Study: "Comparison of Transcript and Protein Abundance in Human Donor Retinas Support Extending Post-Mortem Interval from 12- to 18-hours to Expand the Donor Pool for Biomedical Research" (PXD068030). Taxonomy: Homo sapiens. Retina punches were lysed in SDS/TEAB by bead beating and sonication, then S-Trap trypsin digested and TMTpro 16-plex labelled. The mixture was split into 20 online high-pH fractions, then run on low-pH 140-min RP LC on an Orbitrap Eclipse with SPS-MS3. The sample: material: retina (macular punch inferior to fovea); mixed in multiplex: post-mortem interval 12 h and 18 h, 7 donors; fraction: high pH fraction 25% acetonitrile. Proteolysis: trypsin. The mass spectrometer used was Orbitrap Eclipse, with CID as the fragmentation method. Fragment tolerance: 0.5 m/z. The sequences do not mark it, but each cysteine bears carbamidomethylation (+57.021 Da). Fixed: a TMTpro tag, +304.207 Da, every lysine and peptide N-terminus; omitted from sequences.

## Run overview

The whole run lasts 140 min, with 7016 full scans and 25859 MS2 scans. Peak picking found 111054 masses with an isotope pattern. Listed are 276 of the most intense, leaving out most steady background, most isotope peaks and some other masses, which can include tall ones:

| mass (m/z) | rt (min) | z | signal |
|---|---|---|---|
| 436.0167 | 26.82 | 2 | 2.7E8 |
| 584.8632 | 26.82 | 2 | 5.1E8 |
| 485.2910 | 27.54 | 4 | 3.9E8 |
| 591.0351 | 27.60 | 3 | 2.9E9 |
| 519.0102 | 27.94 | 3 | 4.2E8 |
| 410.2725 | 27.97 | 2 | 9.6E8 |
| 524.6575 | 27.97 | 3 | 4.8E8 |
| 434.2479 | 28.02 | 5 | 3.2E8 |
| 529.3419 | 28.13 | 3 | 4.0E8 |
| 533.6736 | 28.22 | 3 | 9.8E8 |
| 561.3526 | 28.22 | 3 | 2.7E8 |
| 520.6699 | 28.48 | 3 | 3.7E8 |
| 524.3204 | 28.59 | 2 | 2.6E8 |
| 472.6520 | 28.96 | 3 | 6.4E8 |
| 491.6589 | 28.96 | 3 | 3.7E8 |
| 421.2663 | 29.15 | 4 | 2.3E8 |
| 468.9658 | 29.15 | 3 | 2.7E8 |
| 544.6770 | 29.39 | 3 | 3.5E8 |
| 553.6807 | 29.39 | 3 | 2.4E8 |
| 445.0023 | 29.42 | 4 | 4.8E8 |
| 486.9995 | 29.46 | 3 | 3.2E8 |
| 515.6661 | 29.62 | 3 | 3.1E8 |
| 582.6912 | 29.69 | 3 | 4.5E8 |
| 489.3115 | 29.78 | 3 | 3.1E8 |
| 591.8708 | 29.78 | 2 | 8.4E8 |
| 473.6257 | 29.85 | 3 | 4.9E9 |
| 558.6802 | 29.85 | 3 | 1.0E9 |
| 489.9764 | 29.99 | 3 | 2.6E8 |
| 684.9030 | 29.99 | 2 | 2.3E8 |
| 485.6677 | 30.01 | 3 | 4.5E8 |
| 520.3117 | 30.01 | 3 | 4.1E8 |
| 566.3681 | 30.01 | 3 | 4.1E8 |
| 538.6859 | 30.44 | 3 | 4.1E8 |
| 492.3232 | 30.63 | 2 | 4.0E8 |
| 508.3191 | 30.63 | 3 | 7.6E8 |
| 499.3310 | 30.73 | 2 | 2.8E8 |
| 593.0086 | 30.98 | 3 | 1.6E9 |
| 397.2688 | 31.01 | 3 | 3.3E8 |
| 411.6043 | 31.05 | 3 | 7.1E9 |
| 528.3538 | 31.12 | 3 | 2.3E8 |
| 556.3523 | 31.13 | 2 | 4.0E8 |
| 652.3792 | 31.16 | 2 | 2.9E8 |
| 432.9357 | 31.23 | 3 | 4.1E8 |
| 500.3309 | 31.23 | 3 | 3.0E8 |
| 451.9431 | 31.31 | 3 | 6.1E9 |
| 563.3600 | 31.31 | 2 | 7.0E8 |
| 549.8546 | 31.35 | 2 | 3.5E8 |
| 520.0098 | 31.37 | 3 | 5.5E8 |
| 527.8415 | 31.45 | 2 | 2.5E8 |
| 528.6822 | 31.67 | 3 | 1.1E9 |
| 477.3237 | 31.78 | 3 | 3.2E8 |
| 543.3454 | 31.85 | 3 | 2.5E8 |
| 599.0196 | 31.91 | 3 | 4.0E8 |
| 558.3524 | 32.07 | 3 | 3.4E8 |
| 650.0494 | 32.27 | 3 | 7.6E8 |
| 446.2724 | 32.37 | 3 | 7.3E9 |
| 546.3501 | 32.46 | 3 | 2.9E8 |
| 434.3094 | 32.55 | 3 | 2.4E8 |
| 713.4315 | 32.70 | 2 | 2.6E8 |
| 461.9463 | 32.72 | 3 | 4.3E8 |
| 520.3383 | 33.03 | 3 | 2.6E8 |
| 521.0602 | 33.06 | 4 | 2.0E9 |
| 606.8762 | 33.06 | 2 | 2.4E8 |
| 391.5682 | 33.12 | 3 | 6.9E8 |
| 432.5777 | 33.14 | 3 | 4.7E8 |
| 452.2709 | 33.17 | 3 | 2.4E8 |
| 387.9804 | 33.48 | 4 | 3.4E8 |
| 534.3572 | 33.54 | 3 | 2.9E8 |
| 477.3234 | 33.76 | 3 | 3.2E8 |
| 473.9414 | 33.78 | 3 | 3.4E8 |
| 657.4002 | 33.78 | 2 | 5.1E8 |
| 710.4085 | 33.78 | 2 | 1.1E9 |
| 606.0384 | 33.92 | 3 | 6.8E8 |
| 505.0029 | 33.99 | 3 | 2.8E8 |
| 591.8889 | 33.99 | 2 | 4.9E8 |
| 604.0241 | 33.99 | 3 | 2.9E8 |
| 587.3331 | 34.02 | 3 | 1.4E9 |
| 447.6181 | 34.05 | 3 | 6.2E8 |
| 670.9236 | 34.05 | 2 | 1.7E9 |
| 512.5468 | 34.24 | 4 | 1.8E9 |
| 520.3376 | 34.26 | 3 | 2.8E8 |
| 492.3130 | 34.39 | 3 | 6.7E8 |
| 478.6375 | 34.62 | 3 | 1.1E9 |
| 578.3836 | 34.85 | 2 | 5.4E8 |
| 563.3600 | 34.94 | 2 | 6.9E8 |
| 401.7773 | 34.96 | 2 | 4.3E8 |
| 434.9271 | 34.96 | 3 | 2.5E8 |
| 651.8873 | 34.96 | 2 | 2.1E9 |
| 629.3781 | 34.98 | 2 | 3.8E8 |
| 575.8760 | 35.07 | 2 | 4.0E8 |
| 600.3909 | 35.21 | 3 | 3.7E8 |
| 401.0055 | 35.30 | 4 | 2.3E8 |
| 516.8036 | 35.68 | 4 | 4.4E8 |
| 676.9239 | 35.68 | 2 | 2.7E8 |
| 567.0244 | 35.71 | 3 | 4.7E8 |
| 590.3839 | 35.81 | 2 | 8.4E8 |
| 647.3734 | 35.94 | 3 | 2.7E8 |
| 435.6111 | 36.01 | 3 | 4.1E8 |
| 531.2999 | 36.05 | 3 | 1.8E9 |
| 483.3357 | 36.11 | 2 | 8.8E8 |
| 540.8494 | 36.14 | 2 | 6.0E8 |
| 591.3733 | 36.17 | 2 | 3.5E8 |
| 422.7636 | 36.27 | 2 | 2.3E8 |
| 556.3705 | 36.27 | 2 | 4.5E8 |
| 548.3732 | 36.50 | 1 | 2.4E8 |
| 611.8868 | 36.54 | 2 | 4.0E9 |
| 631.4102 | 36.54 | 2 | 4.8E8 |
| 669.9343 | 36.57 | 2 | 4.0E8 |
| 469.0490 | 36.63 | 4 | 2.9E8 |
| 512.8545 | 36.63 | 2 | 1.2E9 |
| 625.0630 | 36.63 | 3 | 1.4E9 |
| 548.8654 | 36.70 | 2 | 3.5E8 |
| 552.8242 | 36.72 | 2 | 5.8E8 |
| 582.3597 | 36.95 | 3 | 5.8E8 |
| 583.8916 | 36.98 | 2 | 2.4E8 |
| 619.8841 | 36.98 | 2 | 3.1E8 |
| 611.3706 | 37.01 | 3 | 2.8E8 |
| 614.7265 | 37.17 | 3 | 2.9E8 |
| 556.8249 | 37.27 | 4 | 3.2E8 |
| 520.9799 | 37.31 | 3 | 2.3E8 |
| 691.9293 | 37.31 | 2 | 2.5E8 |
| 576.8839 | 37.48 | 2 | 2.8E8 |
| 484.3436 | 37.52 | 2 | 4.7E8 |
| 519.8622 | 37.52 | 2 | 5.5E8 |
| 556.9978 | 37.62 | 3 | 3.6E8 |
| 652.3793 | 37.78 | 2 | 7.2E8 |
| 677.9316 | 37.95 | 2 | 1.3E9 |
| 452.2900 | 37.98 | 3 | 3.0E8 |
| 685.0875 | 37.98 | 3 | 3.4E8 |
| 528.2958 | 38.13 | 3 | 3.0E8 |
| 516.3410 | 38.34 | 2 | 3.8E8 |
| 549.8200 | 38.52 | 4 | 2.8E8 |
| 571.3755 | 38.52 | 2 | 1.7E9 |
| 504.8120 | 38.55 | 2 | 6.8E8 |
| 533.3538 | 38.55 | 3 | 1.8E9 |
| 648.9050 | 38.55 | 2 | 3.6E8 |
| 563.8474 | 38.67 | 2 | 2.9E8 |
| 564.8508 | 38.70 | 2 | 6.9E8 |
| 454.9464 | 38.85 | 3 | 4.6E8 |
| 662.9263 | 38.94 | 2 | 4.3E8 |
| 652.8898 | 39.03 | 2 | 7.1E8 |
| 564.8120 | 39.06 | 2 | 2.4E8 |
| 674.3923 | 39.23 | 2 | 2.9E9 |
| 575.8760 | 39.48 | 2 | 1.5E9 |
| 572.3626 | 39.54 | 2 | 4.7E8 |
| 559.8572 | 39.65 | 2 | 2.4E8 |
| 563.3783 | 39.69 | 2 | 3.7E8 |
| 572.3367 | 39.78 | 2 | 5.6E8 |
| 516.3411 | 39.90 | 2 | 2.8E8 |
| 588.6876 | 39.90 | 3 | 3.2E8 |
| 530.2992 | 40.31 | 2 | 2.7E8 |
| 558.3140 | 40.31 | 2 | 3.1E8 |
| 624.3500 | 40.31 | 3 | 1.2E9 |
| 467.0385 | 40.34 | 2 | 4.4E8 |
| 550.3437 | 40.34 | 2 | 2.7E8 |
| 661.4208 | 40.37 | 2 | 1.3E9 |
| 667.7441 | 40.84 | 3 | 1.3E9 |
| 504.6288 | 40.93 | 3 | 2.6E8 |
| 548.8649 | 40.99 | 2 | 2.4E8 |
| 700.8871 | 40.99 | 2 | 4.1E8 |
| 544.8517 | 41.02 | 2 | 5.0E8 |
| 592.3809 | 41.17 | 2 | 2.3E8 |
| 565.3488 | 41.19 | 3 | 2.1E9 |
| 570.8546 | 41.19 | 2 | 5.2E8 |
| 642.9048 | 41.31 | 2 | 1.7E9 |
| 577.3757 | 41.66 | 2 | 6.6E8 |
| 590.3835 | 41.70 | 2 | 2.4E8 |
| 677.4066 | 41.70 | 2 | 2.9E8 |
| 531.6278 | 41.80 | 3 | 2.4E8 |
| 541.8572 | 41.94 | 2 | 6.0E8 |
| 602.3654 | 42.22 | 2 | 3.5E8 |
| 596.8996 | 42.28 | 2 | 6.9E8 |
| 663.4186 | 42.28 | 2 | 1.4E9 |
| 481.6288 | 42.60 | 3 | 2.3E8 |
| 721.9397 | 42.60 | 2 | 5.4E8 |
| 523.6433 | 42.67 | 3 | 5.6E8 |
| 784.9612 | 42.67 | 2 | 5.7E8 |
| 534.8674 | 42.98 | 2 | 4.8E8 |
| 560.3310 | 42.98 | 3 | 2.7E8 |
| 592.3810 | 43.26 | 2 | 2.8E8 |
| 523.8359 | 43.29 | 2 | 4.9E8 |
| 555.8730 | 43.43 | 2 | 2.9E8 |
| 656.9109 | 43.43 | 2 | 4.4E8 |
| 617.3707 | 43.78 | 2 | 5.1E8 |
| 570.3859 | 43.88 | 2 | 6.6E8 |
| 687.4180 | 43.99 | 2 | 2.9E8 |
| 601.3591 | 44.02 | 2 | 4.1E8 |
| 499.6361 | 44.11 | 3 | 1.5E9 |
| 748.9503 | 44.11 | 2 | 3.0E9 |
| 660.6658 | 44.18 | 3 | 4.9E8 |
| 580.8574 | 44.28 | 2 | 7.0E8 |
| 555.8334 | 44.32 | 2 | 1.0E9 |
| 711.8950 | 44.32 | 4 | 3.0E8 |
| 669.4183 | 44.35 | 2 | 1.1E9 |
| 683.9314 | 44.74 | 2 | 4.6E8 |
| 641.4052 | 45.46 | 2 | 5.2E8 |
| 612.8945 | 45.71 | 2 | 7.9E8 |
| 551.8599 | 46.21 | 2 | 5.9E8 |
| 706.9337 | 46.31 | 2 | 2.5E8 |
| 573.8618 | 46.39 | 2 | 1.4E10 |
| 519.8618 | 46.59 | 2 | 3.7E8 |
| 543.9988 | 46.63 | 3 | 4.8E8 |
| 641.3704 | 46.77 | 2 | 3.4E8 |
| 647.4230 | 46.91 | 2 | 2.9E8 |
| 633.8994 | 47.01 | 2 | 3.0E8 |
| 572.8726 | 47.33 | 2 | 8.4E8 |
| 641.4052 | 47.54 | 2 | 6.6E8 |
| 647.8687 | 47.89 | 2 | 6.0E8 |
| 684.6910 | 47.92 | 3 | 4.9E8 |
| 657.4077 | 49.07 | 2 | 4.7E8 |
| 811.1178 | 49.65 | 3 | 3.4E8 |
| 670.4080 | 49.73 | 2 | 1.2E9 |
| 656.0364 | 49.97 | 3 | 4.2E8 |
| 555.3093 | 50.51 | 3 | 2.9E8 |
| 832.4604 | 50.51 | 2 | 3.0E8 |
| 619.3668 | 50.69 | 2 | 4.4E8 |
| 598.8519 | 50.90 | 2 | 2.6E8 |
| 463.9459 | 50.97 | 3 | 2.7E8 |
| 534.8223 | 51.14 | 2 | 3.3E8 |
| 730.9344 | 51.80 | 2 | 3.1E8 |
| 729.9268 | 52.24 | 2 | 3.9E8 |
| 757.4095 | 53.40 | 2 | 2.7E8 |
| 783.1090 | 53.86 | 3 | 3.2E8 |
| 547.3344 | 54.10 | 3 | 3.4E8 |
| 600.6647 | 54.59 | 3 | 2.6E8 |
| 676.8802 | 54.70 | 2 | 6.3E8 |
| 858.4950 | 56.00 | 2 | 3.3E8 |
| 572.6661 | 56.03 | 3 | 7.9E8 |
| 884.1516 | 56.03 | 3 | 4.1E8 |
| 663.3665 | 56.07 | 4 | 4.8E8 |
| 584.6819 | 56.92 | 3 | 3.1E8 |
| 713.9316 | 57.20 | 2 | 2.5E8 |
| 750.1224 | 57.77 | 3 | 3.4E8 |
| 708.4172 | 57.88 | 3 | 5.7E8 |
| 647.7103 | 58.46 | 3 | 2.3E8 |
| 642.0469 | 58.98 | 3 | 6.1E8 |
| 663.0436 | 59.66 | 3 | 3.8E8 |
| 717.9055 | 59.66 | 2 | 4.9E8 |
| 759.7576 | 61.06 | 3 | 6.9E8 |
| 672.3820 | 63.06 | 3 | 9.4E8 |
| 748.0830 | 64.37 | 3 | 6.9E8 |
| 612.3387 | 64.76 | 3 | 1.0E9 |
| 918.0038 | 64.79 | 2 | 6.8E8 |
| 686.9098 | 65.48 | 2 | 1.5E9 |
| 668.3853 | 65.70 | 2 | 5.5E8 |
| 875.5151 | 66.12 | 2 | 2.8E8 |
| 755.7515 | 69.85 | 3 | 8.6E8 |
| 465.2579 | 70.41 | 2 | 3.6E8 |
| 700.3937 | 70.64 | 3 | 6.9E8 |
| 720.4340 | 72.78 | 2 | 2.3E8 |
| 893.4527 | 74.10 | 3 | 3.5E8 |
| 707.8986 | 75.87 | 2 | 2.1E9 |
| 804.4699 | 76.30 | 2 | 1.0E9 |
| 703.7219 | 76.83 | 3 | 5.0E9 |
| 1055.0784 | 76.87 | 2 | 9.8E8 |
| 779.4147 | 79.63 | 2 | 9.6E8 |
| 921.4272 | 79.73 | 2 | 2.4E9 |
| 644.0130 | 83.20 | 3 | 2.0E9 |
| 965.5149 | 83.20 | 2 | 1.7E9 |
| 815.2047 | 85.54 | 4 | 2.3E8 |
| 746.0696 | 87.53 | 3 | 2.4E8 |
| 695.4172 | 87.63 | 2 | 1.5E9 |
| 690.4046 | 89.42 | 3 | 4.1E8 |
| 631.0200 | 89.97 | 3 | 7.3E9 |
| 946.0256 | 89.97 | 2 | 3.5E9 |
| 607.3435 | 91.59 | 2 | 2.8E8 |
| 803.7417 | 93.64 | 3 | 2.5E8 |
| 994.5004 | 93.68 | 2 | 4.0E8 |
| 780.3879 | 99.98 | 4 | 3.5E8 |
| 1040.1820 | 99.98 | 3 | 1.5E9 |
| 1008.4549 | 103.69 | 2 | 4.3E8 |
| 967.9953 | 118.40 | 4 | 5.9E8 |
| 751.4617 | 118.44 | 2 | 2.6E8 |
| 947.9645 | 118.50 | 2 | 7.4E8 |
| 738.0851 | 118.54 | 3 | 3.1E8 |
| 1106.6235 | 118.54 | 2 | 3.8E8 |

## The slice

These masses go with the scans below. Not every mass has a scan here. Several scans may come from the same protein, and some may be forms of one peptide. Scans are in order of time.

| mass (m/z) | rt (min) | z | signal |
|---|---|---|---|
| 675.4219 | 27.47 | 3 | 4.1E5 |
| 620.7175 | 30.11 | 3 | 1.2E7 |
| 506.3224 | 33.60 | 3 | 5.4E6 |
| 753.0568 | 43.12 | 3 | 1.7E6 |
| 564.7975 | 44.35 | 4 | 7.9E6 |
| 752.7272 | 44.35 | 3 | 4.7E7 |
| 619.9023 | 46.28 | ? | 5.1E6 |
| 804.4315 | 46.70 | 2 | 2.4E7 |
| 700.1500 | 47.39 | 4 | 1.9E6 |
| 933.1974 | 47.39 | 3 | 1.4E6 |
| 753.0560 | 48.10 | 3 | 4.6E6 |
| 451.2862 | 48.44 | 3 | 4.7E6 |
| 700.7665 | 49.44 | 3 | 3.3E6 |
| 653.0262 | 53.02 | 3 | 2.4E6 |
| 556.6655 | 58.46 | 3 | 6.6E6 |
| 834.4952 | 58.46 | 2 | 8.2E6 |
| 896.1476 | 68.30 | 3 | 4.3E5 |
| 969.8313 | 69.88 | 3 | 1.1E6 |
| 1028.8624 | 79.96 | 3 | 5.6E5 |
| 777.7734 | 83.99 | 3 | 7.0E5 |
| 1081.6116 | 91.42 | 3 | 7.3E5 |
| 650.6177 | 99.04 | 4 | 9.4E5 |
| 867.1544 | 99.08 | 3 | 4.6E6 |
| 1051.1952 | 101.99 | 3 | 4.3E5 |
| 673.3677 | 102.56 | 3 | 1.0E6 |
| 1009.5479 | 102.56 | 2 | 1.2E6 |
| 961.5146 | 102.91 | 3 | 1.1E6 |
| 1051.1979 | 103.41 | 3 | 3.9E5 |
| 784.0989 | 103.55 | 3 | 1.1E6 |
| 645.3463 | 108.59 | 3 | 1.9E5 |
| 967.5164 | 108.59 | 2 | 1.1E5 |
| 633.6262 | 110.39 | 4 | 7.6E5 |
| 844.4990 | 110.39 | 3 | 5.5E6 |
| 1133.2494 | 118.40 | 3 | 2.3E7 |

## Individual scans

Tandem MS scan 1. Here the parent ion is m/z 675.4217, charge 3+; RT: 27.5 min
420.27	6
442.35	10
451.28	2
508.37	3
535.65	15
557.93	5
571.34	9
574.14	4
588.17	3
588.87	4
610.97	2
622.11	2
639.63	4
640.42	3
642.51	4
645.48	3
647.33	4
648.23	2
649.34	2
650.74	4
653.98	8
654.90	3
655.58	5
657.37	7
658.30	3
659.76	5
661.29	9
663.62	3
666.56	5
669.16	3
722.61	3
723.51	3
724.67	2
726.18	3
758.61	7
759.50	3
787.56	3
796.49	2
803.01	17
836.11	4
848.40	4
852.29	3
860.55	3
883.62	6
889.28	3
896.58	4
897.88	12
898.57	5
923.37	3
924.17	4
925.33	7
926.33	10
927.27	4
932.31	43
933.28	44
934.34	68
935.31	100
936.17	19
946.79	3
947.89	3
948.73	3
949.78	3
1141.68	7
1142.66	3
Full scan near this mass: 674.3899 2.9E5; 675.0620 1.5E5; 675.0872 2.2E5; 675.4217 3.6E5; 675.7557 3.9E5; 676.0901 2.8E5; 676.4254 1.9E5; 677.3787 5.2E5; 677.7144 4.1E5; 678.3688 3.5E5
Peptide: DKSSDKK
Confidence: 85%
Next best: -
From: Non-histone chromosomal protein HMG-14 (HMGN1, P05114)
Explained peaks:
451.28: y1
883.62: y2
442.35: y2++
803.01: y6++
535.65: y6+++
420.27: b1
1141.68: b5
571.34: b5++
1142.66: b5 iso1

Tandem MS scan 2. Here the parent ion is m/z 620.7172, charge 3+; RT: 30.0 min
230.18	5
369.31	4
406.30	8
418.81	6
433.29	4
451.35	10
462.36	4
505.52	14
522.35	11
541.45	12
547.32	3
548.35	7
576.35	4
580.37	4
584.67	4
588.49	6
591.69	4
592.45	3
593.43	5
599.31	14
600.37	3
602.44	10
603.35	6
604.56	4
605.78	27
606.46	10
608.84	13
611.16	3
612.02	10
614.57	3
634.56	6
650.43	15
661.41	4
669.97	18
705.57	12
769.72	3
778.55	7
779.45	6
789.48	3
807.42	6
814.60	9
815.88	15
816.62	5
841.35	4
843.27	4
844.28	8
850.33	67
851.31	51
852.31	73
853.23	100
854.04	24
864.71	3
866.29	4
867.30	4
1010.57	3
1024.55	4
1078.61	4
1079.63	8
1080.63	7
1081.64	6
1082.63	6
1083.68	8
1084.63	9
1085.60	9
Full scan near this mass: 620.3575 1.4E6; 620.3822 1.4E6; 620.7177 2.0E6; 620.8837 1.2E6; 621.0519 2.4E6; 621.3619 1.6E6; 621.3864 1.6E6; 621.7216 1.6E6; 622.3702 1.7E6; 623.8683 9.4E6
Peptide: KVSSAEGAAK
Confidence: 99%
Next best: -
From: Non-histone chromosomal protein HMG-14 (HMGN1, P05114)
Explained peaks:
451.35: y1
522.35: y2
593.43: y3
650.43: y4
850.33: y6
1024.55: y8
1010.57: b4
541.45: b5++
605.78: b6++
634.56: b7++
669.97: b8++
705.57: b9++
433.29: y1-H2O
576.35: y3-NH3

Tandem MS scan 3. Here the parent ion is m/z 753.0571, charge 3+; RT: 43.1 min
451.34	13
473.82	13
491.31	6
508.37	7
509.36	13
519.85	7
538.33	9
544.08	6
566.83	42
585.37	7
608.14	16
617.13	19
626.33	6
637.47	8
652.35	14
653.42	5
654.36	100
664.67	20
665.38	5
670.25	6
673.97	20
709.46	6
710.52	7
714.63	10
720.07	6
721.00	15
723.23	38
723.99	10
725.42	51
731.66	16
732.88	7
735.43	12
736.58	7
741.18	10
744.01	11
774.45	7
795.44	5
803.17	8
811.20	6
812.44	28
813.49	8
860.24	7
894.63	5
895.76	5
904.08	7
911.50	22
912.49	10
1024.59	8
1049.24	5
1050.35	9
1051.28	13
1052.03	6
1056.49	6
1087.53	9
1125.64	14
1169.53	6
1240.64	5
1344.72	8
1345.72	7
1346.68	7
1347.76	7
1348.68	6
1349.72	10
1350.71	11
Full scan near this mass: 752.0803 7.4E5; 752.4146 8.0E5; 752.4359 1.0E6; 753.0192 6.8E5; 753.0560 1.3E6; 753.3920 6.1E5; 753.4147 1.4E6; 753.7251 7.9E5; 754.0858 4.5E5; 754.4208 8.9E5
Peptide: FNAHGDAN(deam)TIVCNSK
Confidence: 99%
Next best: -
From: Galectin-1 (LGALS1, P09382)
Explained peaks:
451.34: y1
538.33: y2
652.35: y3
812.44: y4
911.50: y5
1024.59: y6
1125.64: y7
1240.64: y8
637.47: b3
774.45: b4
473.82: b6++
509.36: b7++
566.83: b8++
617.13: b9++
673.97: b10++
723.23: b11++
795.44: y4-NH3
653.42: y3 iso1
813.49: y4 iso1
912.49: y5 iso1

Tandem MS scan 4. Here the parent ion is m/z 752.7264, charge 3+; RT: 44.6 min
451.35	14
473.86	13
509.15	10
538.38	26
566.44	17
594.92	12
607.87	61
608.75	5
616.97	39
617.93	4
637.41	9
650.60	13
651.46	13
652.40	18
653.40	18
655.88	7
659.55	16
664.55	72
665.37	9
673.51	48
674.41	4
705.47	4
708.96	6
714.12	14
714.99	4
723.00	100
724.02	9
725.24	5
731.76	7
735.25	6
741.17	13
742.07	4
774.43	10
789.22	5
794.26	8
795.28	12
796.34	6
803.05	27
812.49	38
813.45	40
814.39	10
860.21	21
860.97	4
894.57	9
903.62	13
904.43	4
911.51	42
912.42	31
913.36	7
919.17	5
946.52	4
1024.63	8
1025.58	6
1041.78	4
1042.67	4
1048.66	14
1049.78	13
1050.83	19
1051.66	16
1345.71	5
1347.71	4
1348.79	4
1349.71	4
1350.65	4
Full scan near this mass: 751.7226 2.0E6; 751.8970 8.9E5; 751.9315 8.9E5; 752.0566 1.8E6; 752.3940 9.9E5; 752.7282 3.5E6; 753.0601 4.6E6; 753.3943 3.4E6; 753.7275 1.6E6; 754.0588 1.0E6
Against scan 3, this peptide measures about 0.99 Da lighter. The peaks in common include that scan's b10++, b11++, y1, y2, y3, y4, y5 and y6.
Peptide: FNAHGDANTIVCNSK
Confidence: 99%
Next best: -
From: Galectin-1 (LGALS1, P09382)
Explained peaks:
451.35: y1
538.38: y2
652.40: y3
812.49: y4
911.51: y5
1024.63: y6
655.88: y9++
637.41: b3
774.43: b4
946.52: b6
473.86: b6++
509.15: b7++
616.97: b9++
1345.71: b10
673.51: b10++
723.00: b11++
803.05: b12++
860.21: b13++
903.62: b14++
813.45: b5-H2O
607.87: b9-H2O++
664.55: b10-H2O++
566.44: b2 or b8++
912.42: y5 iso1
1025.58: y6 iso1

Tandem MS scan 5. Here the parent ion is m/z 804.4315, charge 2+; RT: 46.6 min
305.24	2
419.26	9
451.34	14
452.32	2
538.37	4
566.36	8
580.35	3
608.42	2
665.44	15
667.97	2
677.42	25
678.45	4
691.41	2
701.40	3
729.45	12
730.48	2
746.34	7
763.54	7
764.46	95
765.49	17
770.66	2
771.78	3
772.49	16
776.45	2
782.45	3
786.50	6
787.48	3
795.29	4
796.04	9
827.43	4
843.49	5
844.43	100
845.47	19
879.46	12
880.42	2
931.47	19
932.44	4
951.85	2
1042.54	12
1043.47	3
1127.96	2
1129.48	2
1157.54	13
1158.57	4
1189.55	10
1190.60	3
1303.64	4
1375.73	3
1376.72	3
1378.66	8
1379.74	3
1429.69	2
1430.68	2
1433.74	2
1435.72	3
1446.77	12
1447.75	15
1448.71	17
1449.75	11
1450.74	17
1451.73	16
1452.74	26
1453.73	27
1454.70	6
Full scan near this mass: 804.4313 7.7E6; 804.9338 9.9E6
Peptide: NFYDSPEK
Confidence: 99%
Next best: -
From: NADH dehydrogenase [ubiquinone] 1 beta subcomplex subunit 5, mitochondrial (NDUFB5, O43674)
Explained peaks:
451.34: y1
580.35: y2
677.42: y3
764.46: y4
879.46: y5
1042.54: y6
1189.55: y7
419.26: b1
566.36: b2
729.45: b3
844.43: b4
931.47: b5
1157.54: b7
827.43: b4-NH3
538.37: a2
701.40: a3
452.32: y1 iso1
678.45: y3 iso1
730.48: b3 iso1
765.49: y4 iso1
845.47: b4 iso1
880.42: y5 iso1
932.44: b5 iso1
1043.47: y6 iso1
1158.57: b7 iso1
1190.60: y7 iso1

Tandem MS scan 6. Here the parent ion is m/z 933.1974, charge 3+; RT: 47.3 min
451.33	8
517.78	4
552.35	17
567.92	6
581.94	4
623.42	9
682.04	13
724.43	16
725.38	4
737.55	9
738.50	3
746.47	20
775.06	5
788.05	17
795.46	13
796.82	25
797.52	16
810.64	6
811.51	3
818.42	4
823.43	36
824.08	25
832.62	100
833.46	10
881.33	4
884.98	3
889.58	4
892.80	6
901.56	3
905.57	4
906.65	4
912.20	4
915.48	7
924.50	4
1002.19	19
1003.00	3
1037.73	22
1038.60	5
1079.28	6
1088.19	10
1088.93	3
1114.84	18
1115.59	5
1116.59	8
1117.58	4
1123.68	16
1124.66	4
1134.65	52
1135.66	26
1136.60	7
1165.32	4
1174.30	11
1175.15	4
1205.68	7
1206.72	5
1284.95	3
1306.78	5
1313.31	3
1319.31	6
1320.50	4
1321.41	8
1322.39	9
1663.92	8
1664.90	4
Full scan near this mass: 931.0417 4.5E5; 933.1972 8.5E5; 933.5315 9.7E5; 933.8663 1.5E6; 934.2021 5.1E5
Peptide: KPAEQAEETAPIEATATK
Confidence: 99%
Next best: -
From: Mitochondrial intermembrane space import and assembly protein 40 (CHCHD4, Q8N4Q1)
Explained peaks:
451.33: y1
552.35: y2
623.42: y3
724.43: y4
795.46: y5
924.50: y6
1134.65: y8
567.92: y8++
1205.68: y9
1306.78: y10
818.42: y13++
737.55: b1
905.57: b3
517.78: b4++
581.94: b5++
682.04: b7++
746.47: b8++
796.82: b9++
1663.92: b10
832.62: b10++
1002.19: b13++
1088.19: b15++
1123.68: b16++
1174.30: b17++
1116.59: y8-H2O
788.05: b9-H2O++
823.43: b10-H2O++
1114.84: b16-H2O++
1037.73: b14++ or y7
725.38: y4 iso1
738.50: b1 iso1
1117.58: y8-H2O iso1
1135.66: y8 iso1
1206.72: y9 iso1
1664.90: b10 iso1

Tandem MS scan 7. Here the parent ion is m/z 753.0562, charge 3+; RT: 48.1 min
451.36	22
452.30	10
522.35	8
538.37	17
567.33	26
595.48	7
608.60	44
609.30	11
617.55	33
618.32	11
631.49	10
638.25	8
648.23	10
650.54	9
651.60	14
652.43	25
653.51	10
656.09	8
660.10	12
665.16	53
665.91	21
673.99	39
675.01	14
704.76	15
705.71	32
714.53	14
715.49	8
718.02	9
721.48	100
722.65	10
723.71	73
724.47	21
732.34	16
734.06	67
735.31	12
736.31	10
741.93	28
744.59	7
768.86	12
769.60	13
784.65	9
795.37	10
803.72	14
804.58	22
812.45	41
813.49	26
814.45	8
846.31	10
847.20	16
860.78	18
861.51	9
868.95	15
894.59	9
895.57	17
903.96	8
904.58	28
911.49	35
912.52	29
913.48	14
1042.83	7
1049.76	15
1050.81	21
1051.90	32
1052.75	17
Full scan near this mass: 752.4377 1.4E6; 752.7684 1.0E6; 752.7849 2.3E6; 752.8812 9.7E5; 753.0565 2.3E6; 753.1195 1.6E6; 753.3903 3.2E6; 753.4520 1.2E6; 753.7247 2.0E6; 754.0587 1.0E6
Same precursor as scan 3, but 5 min later. A modification may sit on another residue here, which would move the fragments between the two sites. The peaks in common include scan 3's b9++, b10++, b11++, y1, y2, y3, y4 and y5.
Peptide: FN(deam)AHGDANTIVCNSK
Confidence: 90%
Next best: FNAHGDAN(deam)TIVCNSK 5%
Too few site-determining ions to place the modification firmly.
From: Galectin-1 (LGALS1, P09382)
Explained peaks for the first candidate:
451.36: y1
538.37: y2
652.43: y3
812.45: y4
911.49: y5
656.09: y9++
741.93: y11++
567.33: b2
638.25: b3
617.55: b9++
673.99: b10++
723.71: b11++
795.37: y4-NH3
653.51: y3 iso1
813.49: y4 iso1

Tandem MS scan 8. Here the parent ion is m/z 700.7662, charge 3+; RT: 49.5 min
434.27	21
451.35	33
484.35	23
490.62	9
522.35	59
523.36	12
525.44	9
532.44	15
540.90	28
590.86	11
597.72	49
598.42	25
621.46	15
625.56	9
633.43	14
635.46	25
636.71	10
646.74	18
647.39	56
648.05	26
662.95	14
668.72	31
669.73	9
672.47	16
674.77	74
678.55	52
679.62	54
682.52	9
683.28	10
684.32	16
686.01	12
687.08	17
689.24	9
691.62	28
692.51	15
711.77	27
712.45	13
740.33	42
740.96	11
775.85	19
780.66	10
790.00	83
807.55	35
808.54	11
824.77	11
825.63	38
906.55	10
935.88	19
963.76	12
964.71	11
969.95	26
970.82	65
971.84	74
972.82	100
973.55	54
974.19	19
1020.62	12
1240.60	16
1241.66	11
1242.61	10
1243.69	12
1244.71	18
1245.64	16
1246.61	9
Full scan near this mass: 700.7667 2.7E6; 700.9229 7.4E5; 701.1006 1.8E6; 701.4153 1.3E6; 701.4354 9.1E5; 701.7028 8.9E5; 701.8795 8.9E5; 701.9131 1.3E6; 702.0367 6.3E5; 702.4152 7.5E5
Peptide: KTEINVEGVAK
Confidence: 99%
Next best: -
From: Cordon-bleu protein-like 1 (COBLL1, Q53SF7)
Explained peaks:
451.35: y1
522.35: y2
621.46: y3
678.55: y4
807.55: y5
906.55: y6
1020.62: y7
682.52: y10++
484.35: b3++
540.90: b4++
597.72: b5++
647.39: b6++
740.33: b8++
790.00: b9++
825.63: b10++
523.36: y2 iso1
808.54: y5 iso1

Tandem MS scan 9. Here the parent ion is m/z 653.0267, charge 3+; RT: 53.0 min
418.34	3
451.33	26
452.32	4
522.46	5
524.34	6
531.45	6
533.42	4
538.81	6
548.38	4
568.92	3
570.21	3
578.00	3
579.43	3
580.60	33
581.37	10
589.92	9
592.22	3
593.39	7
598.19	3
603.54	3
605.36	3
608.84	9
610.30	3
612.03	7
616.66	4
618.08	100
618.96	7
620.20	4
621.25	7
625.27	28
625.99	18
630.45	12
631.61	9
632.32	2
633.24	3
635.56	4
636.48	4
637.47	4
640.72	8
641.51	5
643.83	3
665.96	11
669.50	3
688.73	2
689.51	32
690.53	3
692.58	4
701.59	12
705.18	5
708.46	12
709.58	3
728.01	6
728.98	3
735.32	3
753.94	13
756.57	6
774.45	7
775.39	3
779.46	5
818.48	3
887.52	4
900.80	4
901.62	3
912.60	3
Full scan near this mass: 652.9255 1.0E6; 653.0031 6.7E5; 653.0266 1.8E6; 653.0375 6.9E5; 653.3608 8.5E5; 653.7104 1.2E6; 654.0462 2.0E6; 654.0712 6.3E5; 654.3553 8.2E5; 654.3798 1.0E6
Peptide: NAASGAAMSLAGAEK
Confidence: 70%
Next best: -
From: Amino acid transporter heavy chain SLC3A2 (SLC3A2, P08195), if the peptide is right
Explained peaks:
451.33: y1
580.60: y2
708.46: y4
779.46: y5
589.92: b10++
625.27: b11++
689.51: b13++
753.94: b14++
618.08: y10-H2O++
630.45: b4-H2O
452.32: y1 iso1
709.58: y4 iso1

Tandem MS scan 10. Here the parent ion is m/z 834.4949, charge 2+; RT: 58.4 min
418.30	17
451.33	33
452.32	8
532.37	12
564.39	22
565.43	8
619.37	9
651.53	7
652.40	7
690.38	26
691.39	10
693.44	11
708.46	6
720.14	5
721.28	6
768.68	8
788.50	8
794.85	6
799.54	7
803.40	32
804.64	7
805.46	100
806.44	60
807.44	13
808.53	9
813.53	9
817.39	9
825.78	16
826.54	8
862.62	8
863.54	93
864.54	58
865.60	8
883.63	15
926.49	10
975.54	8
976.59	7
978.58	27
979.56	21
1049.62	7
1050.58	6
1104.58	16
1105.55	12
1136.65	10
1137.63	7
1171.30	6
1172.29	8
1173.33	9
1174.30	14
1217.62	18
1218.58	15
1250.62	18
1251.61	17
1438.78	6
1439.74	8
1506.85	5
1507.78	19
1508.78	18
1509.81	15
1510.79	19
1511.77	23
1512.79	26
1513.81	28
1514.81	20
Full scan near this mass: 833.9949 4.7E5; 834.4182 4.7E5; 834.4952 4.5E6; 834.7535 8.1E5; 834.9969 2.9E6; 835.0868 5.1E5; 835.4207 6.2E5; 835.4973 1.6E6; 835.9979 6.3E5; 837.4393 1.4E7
Peptide: INSAN(deam)GLEIK
Confidence: 99%
Next best: -
From: Limbic system-associated membrane protein (LSAMP, Q13449)
Explained peaks:
451.33: y1
564.39: y2
693.44: y3
863.54: y5
978.58: y6
1049.62: y7
1136.65: y8
1250.62: y9
418.30: b1
532.37: b2
619.37: b3
690.38: b4
805.46: b5
975.54: b7
1104.58: b8
1217.62: b9
825.78: p-H2O++
452.32: y1 iso1
565.43: y2 iso1
691.39: b4 iso1
864.54: y5 iso1
976.59: b7 iso1
979.56: y6 iso1
1105.55: b8 iso1
1137.63: y8 iso1
1218.58: b9 iso1
1251.61: y9 iso1

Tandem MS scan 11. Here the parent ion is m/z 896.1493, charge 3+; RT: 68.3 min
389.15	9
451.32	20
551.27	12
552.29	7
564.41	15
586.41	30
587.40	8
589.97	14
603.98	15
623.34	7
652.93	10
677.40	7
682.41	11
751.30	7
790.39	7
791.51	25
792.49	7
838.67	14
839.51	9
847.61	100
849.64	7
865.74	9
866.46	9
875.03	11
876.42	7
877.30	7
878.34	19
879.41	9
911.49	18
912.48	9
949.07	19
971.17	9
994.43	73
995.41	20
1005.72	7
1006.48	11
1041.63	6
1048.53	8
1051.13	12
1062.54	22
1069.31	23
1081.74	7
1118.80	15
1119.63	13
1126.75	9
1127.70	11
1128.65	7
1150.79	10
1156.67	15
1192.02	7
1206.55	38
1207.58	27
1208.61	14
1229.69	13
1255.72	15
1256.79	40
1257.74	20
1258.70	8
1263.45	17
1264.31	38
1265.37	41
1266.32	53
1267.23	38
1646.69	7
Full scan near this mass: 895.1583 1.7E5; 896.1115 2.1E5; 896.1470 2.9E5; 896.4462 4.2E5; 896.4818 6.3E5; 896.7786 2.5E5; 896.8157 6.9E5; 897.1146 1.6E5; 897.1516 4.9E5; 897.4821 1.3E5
Peptide: APLPPMPASQSVPQDLAHIQER
Confidence: 70%
Next best: -
From: Cordon-bleu protein-like 1 (COBLL1, Q53SF7), if the peptide is right
Explained peaks:
682.41: y5
866.46: y7
1206.55: y10
603.98: y10++
1051.13: y19++
586.41: b3
911.49: b6
1192.02: b20++
1256.79: b21++
1062.54: b18-H2O++ or b8-NH3
587.40: b3 iso1
912.48: b6 iso1
1207.58: y10 iso1

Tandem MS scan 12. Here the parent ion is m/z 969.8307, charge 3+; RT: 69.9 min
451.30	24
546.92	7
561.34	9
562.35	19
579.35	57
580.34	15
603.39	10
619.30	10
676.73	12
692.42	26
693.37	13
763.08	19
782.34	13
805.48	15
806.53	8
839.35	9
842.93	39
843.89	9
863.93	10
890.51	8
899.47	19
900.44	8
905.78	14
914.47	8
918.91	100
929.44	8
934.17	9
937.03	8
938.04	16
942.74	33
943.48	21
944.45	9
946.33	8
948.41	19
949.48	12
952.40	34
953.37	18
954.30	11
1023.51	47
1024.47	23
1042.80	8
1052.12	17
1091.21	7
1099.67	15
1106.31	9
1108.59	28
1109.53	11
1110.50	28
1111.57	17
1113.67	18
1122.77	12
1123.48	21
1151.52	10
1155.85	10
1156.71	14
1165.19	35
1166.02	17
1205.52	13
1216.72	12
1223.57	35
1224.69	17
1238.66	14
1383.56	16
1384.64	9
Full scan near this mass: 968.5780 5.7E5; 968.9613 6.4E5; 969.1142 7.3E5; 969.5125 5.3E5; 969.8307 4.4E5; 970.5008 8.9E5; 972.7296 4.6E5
Peptide: unidentified

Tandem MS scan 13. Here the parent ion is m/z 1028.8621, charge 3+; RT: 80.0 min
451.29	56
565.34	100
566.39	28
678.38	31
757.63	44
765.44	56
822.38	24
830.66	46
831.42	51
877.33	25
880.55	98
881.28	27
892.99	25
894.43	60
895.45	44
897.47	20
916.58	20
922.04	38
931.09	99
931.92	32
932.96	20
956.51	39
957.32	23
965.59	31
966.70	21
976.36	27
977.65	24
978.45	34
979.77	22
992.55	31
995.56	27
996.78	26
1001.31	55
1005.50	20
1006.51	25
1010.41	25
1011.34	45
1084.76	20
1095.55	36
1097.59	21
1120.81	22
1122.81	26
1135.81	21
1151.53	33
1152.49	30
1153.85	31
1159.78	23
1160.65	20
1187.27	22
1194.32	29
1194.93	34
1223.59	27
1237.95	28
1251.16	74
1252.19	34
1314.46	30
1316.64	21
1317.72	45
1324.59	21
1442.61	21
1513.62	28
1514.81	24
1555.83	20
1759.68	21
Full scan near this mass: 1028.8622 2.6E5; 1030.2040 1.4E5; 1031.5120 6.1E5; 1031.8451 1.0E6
Peptide: TSTSNVEQYQAM(ox)VTSLEESLNK isolated at M+1
Confidence: 95%
Next best: -
From: Nucleoprotein TPR (TPR, P12270)
Explained peaks:
451.29: y1
565.34: y2
678.38: y3
765.44: y4
1223.59: y8
1324.59: y9
1151.53: b8
1314.46: b9
1442.61: b10
1513.62: b11
757.63: b11++
830.66: b12++
1759.68: b13
880.55: b13++
931.09: b14++
922.04: b14-H2O++
965.59: b15-H2O++
1251.16: b20-H2O++
822.38: b12-H2O++ or b12-NH3++
894.43: y5 or b6
1005.50: b7-H2O or y6-H2O
1006.51: y6-NH3 or b7-NH3
1095.55: y16++ or b17++
566.39: y2 iso1
1514.81: b11 iso1

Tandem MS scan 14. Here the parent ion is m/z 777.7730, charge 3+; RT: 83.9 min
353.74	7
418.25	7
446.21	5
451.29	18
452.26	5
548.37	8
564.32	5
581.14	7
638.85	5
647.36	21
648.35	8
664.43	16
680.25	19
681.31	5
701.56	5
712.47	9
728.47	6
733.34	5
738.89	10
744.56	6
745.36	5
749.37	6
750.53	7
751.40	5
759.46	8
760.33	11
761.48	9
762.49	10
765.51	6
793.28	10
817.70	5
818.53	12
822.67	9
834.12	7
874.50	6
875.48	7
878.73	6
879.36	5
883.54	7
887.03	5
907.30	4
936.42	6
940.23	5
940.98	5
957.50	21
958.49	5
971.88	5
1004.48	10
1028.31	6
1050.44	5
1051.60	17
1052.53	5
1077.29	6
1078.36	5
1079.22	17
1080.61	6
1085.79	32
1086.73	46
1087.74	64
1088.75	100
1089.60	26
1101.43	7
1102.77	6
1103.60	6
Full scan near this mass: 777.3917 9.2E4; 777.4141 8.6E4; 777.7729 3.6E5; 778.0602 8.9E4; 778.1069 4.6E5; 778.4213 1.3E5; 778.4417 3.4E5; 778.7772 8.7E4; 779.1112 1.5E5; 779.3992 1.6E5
Peptide: LSQELEYLTEDVKR
Confidence: 90%
Next best: -
From: Nucleoprotein TPR (TPR, P12270)
Explained peaks:
1051.60: y6
664.43: y8++
957.50: y13++
418.25: b1
762.49: b4
875.48: b5
1004.48: b6
1079.22: b13++
1052.53: y6 iso1

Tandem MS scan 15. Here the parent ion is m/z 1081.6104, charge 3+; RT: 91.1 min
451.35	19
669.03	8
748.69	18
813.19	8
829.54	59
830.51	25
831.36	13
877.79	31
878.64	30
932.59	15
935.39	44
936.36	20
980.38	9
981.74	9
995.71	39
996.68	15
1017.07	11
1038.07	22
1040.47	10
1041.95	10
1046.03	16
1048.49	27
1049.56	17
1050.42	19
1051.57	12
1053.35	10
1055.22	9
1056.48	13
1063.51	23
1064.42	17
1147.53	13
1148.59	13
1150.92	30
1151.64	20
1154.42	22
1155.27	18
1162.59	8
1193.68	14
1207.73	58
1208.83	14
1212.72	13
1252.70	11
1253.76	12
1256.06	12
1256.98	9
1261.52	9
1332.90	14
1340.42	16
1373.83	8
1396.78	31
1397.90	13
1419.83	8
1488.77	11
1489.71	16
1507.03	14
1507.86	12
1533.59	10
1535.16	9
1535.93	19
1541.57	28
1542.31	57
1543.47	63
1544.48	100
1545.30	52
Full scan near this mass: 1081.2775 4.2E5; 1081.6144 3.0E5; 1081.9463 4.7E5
Peptide: GSEIEDLVLLDEESRPVN(deam)LPPALK
Confidence: 35%
Next best: GSEIEDLVLLDEESRPVNLPPALK isolated at M+1 10%
From: CDKN2A-interacting protein (CDKN2AIP, Q9NXV6), if the peptide is right
Explained peaks for the first candidate:
451.35: y1
829.54: y5
1253.76: y9
877.79: y13++
1147.53: b8
1373.83: b10
1488.77: b11
995.71: b15++
1207.73: b19++
1256.06: b20++
1340.42: b22++
1396.78: b23++
935.39: b6 or y14++
1048.49: b7 or y16++
830.51: y5 iso1

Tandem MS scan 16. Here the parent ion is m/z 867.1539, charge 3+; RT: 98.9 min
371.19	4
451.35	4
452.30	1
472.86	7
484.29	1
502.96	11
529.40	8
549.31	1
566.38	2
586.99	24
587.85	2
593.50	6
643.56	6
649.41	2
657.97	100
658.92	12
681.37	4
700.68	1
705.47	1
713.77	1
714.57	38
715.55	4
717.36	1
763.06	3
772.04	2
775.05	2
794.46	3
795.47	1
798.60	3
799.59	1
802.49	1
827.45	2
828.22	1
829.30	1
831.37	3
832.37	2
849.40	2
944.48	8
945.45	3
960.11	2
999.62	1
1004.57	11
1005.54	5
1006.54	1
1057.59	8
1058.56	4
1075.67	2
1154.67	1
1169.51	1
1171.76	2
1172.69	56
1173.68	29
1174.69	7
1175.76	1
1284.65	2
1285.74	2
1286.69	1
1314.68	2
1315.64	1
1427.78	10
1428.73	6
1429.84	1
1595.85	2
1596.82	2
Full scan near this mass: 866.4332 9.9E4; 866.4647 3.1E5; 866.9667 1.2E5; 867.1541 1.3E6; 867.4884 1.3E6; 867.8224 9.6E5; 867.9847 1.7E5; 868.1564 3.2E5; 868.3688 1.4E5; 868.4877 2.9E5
Peptide: EDPANILQELPAPLLDDK
Confidence: 99%
Next best: -
From: Elongator complex protein 4 (ELP4, Q96EB1)
Explained peaks:
451.35: y1
566.38: y2
681.37: y3
794.46: y4
1004.57: y6
502.96: y6++
1075.67: y7
1172.69: y8
586.99: y8++
1285.74: y9
643.56: y9++
831.37: b5
944.48: b6
1314.68: b9
657.97: b9++
1427.78: b10
714.57: b10++
1595.85: b12
798.60: b12++
529.40: b7++ or y7-H2O++
452.30: y1 iso1
795.47: y4 iso1
832.37: b5 iso1
945.45: b6 iso1
1005.54: y6 iso1
1173.68: y8 iso1
1286.69: y9 iso1
1315.64: b9 iso1
1428.73: b10 iso1
1596.82: b12 iso1

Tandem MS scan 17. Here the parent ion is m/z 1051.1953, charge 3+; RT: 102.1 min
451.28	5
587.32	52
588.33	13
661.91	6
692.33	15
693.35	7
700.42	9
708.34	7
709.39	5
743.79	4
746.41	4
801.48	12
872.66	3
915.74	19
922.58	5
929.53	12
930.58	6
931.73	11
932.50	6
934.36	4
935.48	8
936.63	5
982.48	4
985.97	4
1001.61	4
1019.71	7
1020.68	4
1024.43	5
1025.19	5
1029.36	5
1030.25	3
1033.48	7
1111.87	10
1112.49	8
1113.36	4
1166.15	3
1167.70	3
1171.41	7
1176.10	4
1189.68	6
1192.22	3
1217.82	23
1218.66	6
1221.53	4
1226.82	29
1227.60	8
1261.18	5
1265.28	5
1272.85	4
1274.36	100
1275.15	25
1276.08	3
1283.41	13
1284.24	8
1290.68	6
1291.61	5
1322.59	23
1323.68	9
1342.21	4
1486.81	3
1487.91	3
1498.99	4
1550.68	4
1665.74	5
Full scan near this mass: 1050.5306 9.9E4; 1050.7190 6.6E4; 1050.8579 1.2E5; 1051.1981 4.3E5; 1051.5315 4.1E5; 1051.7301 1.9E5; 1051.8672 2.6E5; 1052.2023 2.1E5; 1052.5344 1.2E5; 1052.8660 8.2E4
Peptide: ELAQN(deam)ASSDTPMDPVTFIQTLPSDLR
Confidence: 90%
Next best: -
From: E3 ubiquitin-protein ligase HUWE1 (HUWE1, Q7Z6Z7)
Explained peaks:
587.32: y5
700.42: y6
801.48: y7
929.53: y8
1189.68: y10
1290.68: y11
1486.81: y13
915.74: y16++
746.41: b4
1221.53: b9
1322.59: b10
1550.68: b12
1665.74: b13
931.73: b15++
1111.87: b18++
1176.10: b19++
1226.82: b20++
1283.41: b21++
1001.61: b7-H2O
922.58: b15-H2O++
1217.82: b20-H2O++
1274.36: b21-H2O++
588.33: y5 iso1
930.58: y8 iso1
1291.61: y11 iso1
1323.68: b10 iso1
1487.91: y13 iso1

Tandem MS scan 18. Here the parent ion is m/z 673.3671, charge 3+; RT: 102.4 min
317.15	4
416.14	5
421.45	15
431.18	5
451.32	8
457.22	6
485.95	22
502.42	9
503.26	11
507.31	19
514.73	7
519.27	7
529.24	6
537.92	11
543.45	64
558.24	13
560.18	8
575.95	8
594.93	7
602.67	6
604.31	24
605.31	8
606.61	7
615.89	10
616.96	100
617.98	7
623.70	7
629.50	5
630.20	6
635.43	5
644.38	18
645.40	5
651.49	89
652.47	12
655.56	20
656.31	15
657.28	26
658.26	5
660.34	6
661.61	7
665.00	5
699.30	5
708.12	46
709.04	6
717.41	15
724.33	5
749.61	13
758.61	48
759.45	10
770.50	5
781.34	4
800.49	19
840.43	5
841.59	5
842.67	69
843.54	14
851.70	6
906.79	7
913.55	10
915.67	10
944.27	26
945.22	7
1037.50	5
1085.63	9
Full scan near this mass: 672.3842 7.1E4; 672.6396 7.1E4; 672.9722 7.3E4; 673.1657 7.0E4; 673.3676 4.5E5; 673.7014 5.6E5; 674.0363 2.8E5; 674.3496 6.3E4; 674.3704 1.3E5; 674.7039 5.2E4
Peptide: NIQVDEANLLTWQGL
Confidence: 90%
Next best: -
From: Ubiquitin-conjugating enzyme E2 L3 (UBE2L3, P68036) (or a close relative)
Explained peaks:
317.15: y3
503.26: y4
604.31: y5
717.41: y6
660.34: b3
502.42: b6++
537.92: b7++
594.93: b8++
651.49: b9++
708.12: b10++
758.61: b11++
915.67: b13++
944.27: b14++
749.61: b11-H2O++
842.67: b12-H2O++
605.31: y5 iso1

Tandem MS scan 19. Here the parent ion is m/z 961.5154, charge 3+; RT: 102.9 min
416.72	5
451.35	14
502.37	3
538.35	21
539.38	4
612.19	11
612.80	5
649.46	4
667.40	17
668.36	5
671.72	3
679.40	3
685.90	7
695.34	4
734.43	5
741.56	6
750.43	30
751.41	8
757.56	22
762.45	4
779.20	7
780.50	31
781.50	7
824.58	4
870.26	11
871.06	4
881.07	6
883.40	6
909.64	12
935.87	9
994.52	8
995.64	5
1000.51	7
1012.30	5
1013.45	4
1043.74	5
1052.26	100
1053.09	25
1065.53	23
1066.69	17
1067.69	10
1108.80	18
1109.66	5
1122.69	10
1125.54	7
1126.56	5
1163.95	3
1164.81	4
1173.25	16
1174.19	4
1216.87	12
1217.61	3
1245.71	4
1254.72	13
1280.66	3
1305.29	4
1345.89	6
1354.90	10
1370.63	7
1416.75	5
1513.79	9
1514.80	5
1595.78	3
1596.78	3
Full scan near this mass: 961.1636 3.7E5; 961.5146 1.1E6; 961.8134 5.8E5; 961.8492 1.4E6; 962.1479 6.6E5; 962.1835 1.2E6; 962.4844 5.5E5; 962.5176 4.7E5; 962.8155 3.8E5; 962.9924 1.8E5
Peptide: DTGTAPFAPNLEEIN(deam)NILESK
Confidence: 55%
Next best: DTGTAPFAPNLEEINN(deam)ILESK 30%
Too few site-determining ions to place the modification firmly.
From: Cordon-bleu protein-like 1 (COBLL1, Q53SF7)
Explained peaks for the first candidate:
451.35: y1
538.35: y2
667.40: y3
780.50: y4
1122.69: y7
909.64: y13++
679.40: b4
750.43: b5
994.52: b7
1065.53: b8
695.34: b11++
824.58: b13++
881.07: b14++
1052.26: b17++
1108.80: b18++
1173.25: b19++
1216.87: b20++
649.46: y3-H2O
762.45: y4-H2O
539.38: y2 iso1
668.36: y3 iso1
751.41: b5 iso1
781.50: y4 iso1
1066.69: b8 iso1

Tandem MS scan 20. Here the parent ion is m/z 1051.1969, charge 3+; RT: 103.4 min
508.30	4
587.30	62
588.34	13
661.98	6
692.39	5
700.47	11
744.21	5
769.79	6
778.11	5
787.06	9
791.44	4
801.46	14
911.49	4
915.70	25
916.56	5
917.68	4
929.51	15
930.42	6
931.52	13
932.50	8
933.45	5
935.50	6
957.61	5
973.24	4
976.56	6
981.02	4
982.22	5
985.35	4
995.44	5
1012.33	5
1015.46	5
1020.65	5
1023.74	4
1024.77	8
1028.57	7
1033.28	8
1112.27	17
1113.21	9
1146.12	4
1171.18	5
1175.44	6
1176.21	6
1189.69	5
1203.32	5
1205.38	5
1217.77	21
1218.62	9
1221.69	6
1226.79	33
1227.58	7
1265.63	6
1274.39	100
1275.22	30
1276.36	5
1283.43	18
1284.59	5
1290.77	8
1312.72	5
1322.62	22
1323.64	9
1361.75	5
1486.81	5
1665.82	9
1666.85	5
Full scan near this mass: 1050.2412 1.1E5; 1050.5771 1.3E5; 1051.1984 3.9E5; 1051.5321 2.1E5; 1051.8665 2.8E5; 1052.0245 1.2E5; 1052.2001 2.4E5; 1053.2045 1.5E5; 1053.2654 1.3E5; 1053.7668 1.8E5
The same precursor as scan 17. The peaks in common include scan 17's y5, y6, y7, y8, y10, y11, y13 and y16++.
Peptide: ELAQN(deam)ASSDTPMDPVTFIQTLPSDLR
Confidence: 75%
Next best: ELAQ(deam)NASSDTPMDPVTFIQTLPSDLR 15%
Too few site-determining ions to place the modification firmly.
From: E3 ubiquitin-protein ligase HUWE1 (HUWE1, Q7Z6Z7)
Explained peaks for the first candidate:
587.30: y5
700.47: y6
801.46: y7
929.51: y8
1189.69: y10
1290.77: y11
1486.81: y13
915.70: y16++
1023.74: y18++
1146.12: y21++
1221.69: b9
1322.62: b10
1665.82: b13
931.52: b15++
982.22: b16++
1112.27: b18++
1176.21: b19++
1226.79: b20++
1283.43: b21++
911.49: y8-H2O
1217.77: b20-H2O++
1274.39: b21-H2O++
588.34: y5 iso1
930.42: y8 iso1
1323.64: b10 iso1
1666.85: b13 iso1

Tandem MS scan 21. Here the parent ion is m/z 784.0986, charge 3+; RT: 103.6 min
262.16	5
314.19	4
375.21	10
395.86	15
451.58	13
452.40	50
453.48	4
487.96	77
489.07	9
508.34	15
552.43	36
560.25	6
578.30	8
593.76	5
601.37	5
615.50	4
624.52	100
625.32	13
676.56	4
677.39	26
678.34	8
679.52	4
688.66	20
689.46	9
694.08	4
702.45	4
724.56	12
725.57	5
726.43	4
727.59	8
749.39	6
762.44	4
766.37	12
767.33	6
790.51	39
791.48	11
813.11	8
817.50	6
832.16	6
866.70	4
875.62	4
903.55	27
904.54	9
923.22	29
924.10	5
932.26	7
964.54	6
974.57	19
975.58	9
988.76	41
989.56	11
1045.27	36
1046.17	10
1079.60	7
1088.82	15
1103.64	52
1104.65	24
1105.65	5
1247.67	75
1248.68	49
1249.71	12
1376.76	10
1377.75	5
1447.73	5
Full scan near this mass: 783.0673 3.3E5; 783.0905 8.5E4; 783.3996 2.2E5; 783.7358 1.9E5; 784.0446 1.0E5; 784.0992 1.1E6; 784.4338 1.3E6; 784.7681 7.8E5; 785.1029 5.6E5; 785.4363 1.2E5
Peptide: TGDVLLAEPADFESLLLSR
Confidence: 99%
Next best: -
From: Probable ATP-dependent RNA helicase DDX20 (DDX20, Q9UHI6)
Explained peaks:
262.16: y2
375.21: y3
601.37: y5
817.50: y7
964.54: y8
1079.60: y9
1247.67: y11
624.52: y11++
1376.76: y12
1447.73: y13
724.56: y13++
578.30: b3
677.39: b4
790.51: b5
395.86: b5++
903.55: b6
452.40: b6++
974.57: b7
487.96: b7++
1103.64: b8
552.43: b8++
694.08: b11++
832.16: b13++
932.26: b15++
988.76: b16++
1045.27: b17++
1088.82: b18++
615.50: y11-H2O++
560.25: b3-H2O
923.22: b15-H2O++
762.44: a5
688.66: y12++ or y6
678.34: b4 iso1
791.48: b5 iso1
904.54: b6 iso1
975.58: b7 iso1
1104.65: b8 iso1
1248.68: y11 iso1
1377.75: y12 iso1

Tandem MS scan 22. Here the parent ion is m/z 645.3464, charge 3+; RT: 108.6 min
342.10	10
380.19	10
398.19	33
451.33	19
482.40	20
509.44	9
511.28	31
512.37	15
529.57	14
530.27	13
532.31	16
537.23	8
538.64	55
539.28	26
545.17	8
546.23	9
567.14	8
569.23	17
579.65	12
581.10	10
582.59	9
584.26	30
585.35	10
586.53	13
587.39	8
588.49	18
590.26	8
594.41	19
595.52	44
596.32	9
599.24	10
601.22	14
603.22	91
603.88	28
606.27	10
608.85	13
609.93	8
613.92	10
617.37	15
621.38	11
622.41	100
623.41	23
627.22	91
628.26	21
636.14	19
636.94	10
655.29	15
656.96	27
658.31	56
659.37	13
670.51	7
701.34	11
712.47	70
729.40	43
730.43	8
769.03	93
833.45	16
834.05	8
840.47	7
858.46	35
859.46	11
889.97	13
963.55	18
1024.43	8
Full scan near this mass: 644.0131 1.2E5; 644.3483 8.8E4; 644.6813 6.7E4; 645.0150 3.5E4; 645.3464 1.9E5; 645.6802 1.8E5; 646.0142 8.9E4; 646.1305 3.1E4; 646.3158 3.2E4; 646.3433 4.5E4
Peptide: GFIPEDLEAFIELH
Confidence: 99%
Next best: -
From: Protein fem-1 homolog A (FEM1A, Q9BSK4)
Explained peaks:
398.19: y3
511.28: y4
658.31: y5
729.40: y6
858.46: y7
656.96: y11++
622.41: b3
963.55: b6
538.64: b7++
603.22: b8++
712.47: b10++
769.03: b11++
833.45: b12++
889.97: b13++
380.19: y3-H2O
840.47: y7-H2O
594.41: a3 or b8-H2O++
623.41: b3 iso1
659.37: y5 iso1
730.43: y6 iso1
859.46: y7 iso1

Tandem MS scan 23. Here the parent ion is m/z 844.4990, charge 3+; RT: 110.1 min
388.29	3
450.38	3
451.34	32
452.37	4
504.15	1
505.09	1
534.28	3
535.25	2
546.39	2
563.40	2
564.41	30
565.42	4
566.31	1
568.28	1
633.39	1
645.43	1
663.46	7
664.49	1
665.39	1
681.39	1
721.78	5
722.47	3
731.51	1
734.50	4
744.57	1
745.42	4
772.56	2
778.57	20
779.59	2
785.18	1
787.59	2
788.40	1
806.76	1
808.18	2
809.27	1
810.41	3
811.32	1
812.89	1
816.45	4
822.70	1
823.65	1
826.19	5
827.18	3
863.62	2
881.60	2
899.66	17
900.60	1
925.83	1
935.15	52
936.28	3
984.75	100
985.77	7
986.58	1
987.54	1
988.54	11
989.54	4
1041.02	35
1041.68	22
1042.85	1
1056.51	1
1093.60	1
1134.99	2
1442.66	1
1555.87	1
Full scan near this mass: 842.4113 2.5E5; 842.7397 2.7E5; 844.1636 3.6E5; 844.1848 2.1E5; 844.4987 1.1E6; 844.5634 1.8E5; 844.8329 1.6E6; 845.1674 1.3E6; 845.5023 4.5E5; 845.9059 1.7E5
Peptide: EVLGDAVPDEILIEAVLK
Confidence: 90%
Next best: -
From: HBS1-like protein (HBS1L, Q9Y450)
Explained peaks:
451.34: y1
564.41: y2
663.46: y3
734.50: y4
988.54: b7
721.78: b11++
1555.87: b12
778.57: b12++
899.66: b14++
935.15: b15++
984.75: b16++
1041.02: b17++
826.19: b13-H2O++
452.37: y1 iso1
565.42: y2 iso1
664.49: y3 iso1
989.54: b7 iso1

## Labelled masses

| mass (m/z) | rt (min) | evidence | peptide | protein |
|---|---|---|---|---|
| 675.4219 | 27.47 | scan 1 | DKSSDKK | HMGN1 |
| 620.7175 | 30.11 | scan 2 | KVSSAEGAAK | HMGN1 |
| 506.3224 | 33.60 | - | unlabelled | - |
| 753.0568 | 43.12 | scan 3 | FNAHGDAN(deam)TIVCNSK | LGALS1 |
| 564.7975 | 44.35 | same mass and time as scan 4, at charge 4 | FNAHGDANTIVCNSK | LGALS1 |
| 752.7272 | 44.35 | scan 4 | FNAHGDANTIVCNSK | LGALS1 |
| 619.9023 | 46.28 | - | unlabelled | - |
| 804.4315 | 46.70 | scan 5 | NFYDSPEK | NDUFB5 |
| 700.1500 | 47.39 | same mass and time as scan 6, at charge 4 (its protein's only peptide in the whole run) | KPAEQAEETAPIEATATK | CHCHD4 (rests on one peptide) |
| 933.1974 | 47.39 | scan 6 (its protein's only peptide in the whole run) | KPAEQAEETAPIEATATK | CHCHD4 (rests on one peptide) |
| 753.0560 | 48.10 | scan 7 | FN(deam)AHGDANTIVCNSK (site uncertain) | LGALS1 |
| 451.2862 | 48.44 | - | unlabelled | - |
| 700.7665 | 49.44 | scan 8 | KTEINVEGVAK | COBLL1 |
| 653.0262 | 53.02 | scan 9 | NAASGAAMSLAGAEK (uncertain) | SLC3A2, if the peptide is right |
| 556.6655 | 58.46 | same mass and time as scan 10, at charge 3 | INSAN(deam)GLEIK | LSAMP |
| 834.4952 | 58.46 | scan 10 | INSAN(deam)GLEIK | LSAMP |
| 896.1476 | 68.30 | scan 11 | APLPPMPASQSVPQDLAHIQER (uncertain) | COBLL1, if the peptide is right |
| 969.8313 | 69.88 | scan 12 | unlabelled | - |
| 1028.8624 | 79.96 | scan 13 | TSTSNVEQYQAM(ox)VTSLEESLNK isolated at M+1 | TPR |
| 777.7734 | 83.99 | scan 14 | LSQELEYLTEDVKR | TPR |
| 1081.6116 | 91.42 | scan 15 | GSEIEDLVLLDEESRPVN(deam)LPPALK (only a guess) | CDKN2AIP, if the peptide is right |
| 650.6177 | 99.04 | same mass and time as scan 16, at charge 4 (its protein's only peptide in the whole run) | EDPANILQELPAPLLDDK | ELP4 (rests on one peptide) |
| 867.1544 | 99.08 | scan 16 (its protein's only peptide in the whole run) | EDPANILQELPAPLLDDK | ELP4 (rests on one peptide) |
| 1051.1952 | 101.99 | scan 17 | ELAQN(deam)ASSDTPMDPVTFIQTLPSDLR | HUWE1 |
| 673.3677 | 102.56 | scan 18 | NIQVDEANLLTWQGL | UBE2L3 (or a close relative) |
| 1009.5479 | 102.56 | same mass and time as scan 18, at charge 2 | NIQVDEANLLTWQGL | UBE2L3 (or a close relative) |
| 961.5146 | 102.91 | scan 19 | DTGTAPFAPNLEEIN(deam)NILESK (site uncertain) | COBLL1 |
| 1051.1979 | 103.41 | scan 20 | ELAQN(deam)ASSDTPMDPVTFIQTLPSDLR (site uncertain) | HUWE1 |
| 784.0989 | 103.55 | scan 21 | TGDVLLAEPADFESLLLSR | DDX20 |
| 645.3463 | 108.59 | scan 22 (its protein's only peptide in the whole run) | GFIPEDLEAFIELH | FEM1A (rests on one peptide) |
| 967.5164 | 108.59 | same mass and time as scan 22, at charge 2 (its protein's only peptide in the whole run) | GFIPEDLEAFIELH | FEM1A (rests on one peptide) |
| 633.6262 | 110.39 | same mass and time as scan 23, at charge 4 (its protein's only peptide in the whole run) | EVLGDAVPDEILIEAVLK | HBS1L (rests on one peptide) |
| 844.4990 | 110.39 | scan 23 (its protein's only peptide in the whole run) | EVLGDAVPDEILIEAVLK | HBS1L (rests on one peptide) |
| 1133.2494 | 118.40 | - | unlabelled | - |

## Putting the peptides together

- Scans 1 and 2: 2 peptides of Non-histone chromosomal protein HMG-14 (HMGN1, P05114). These scans cover residues 5-14 and 43-49 of its 100 residues.
- Scans 8 and 19: 2 peptides of Cordon-bleu protein-like 1 (COBLL1, Q53SF7). These scans cover residues 541-551 and 832-852 of its 1128 residues. Scan 11 may belong here too.
- Scans 13 and 14: 2 peptides of Nucleoprotein TPR (TPR, P12270). These scans cover residues 134-147 and 957-978 of its 2363 residues.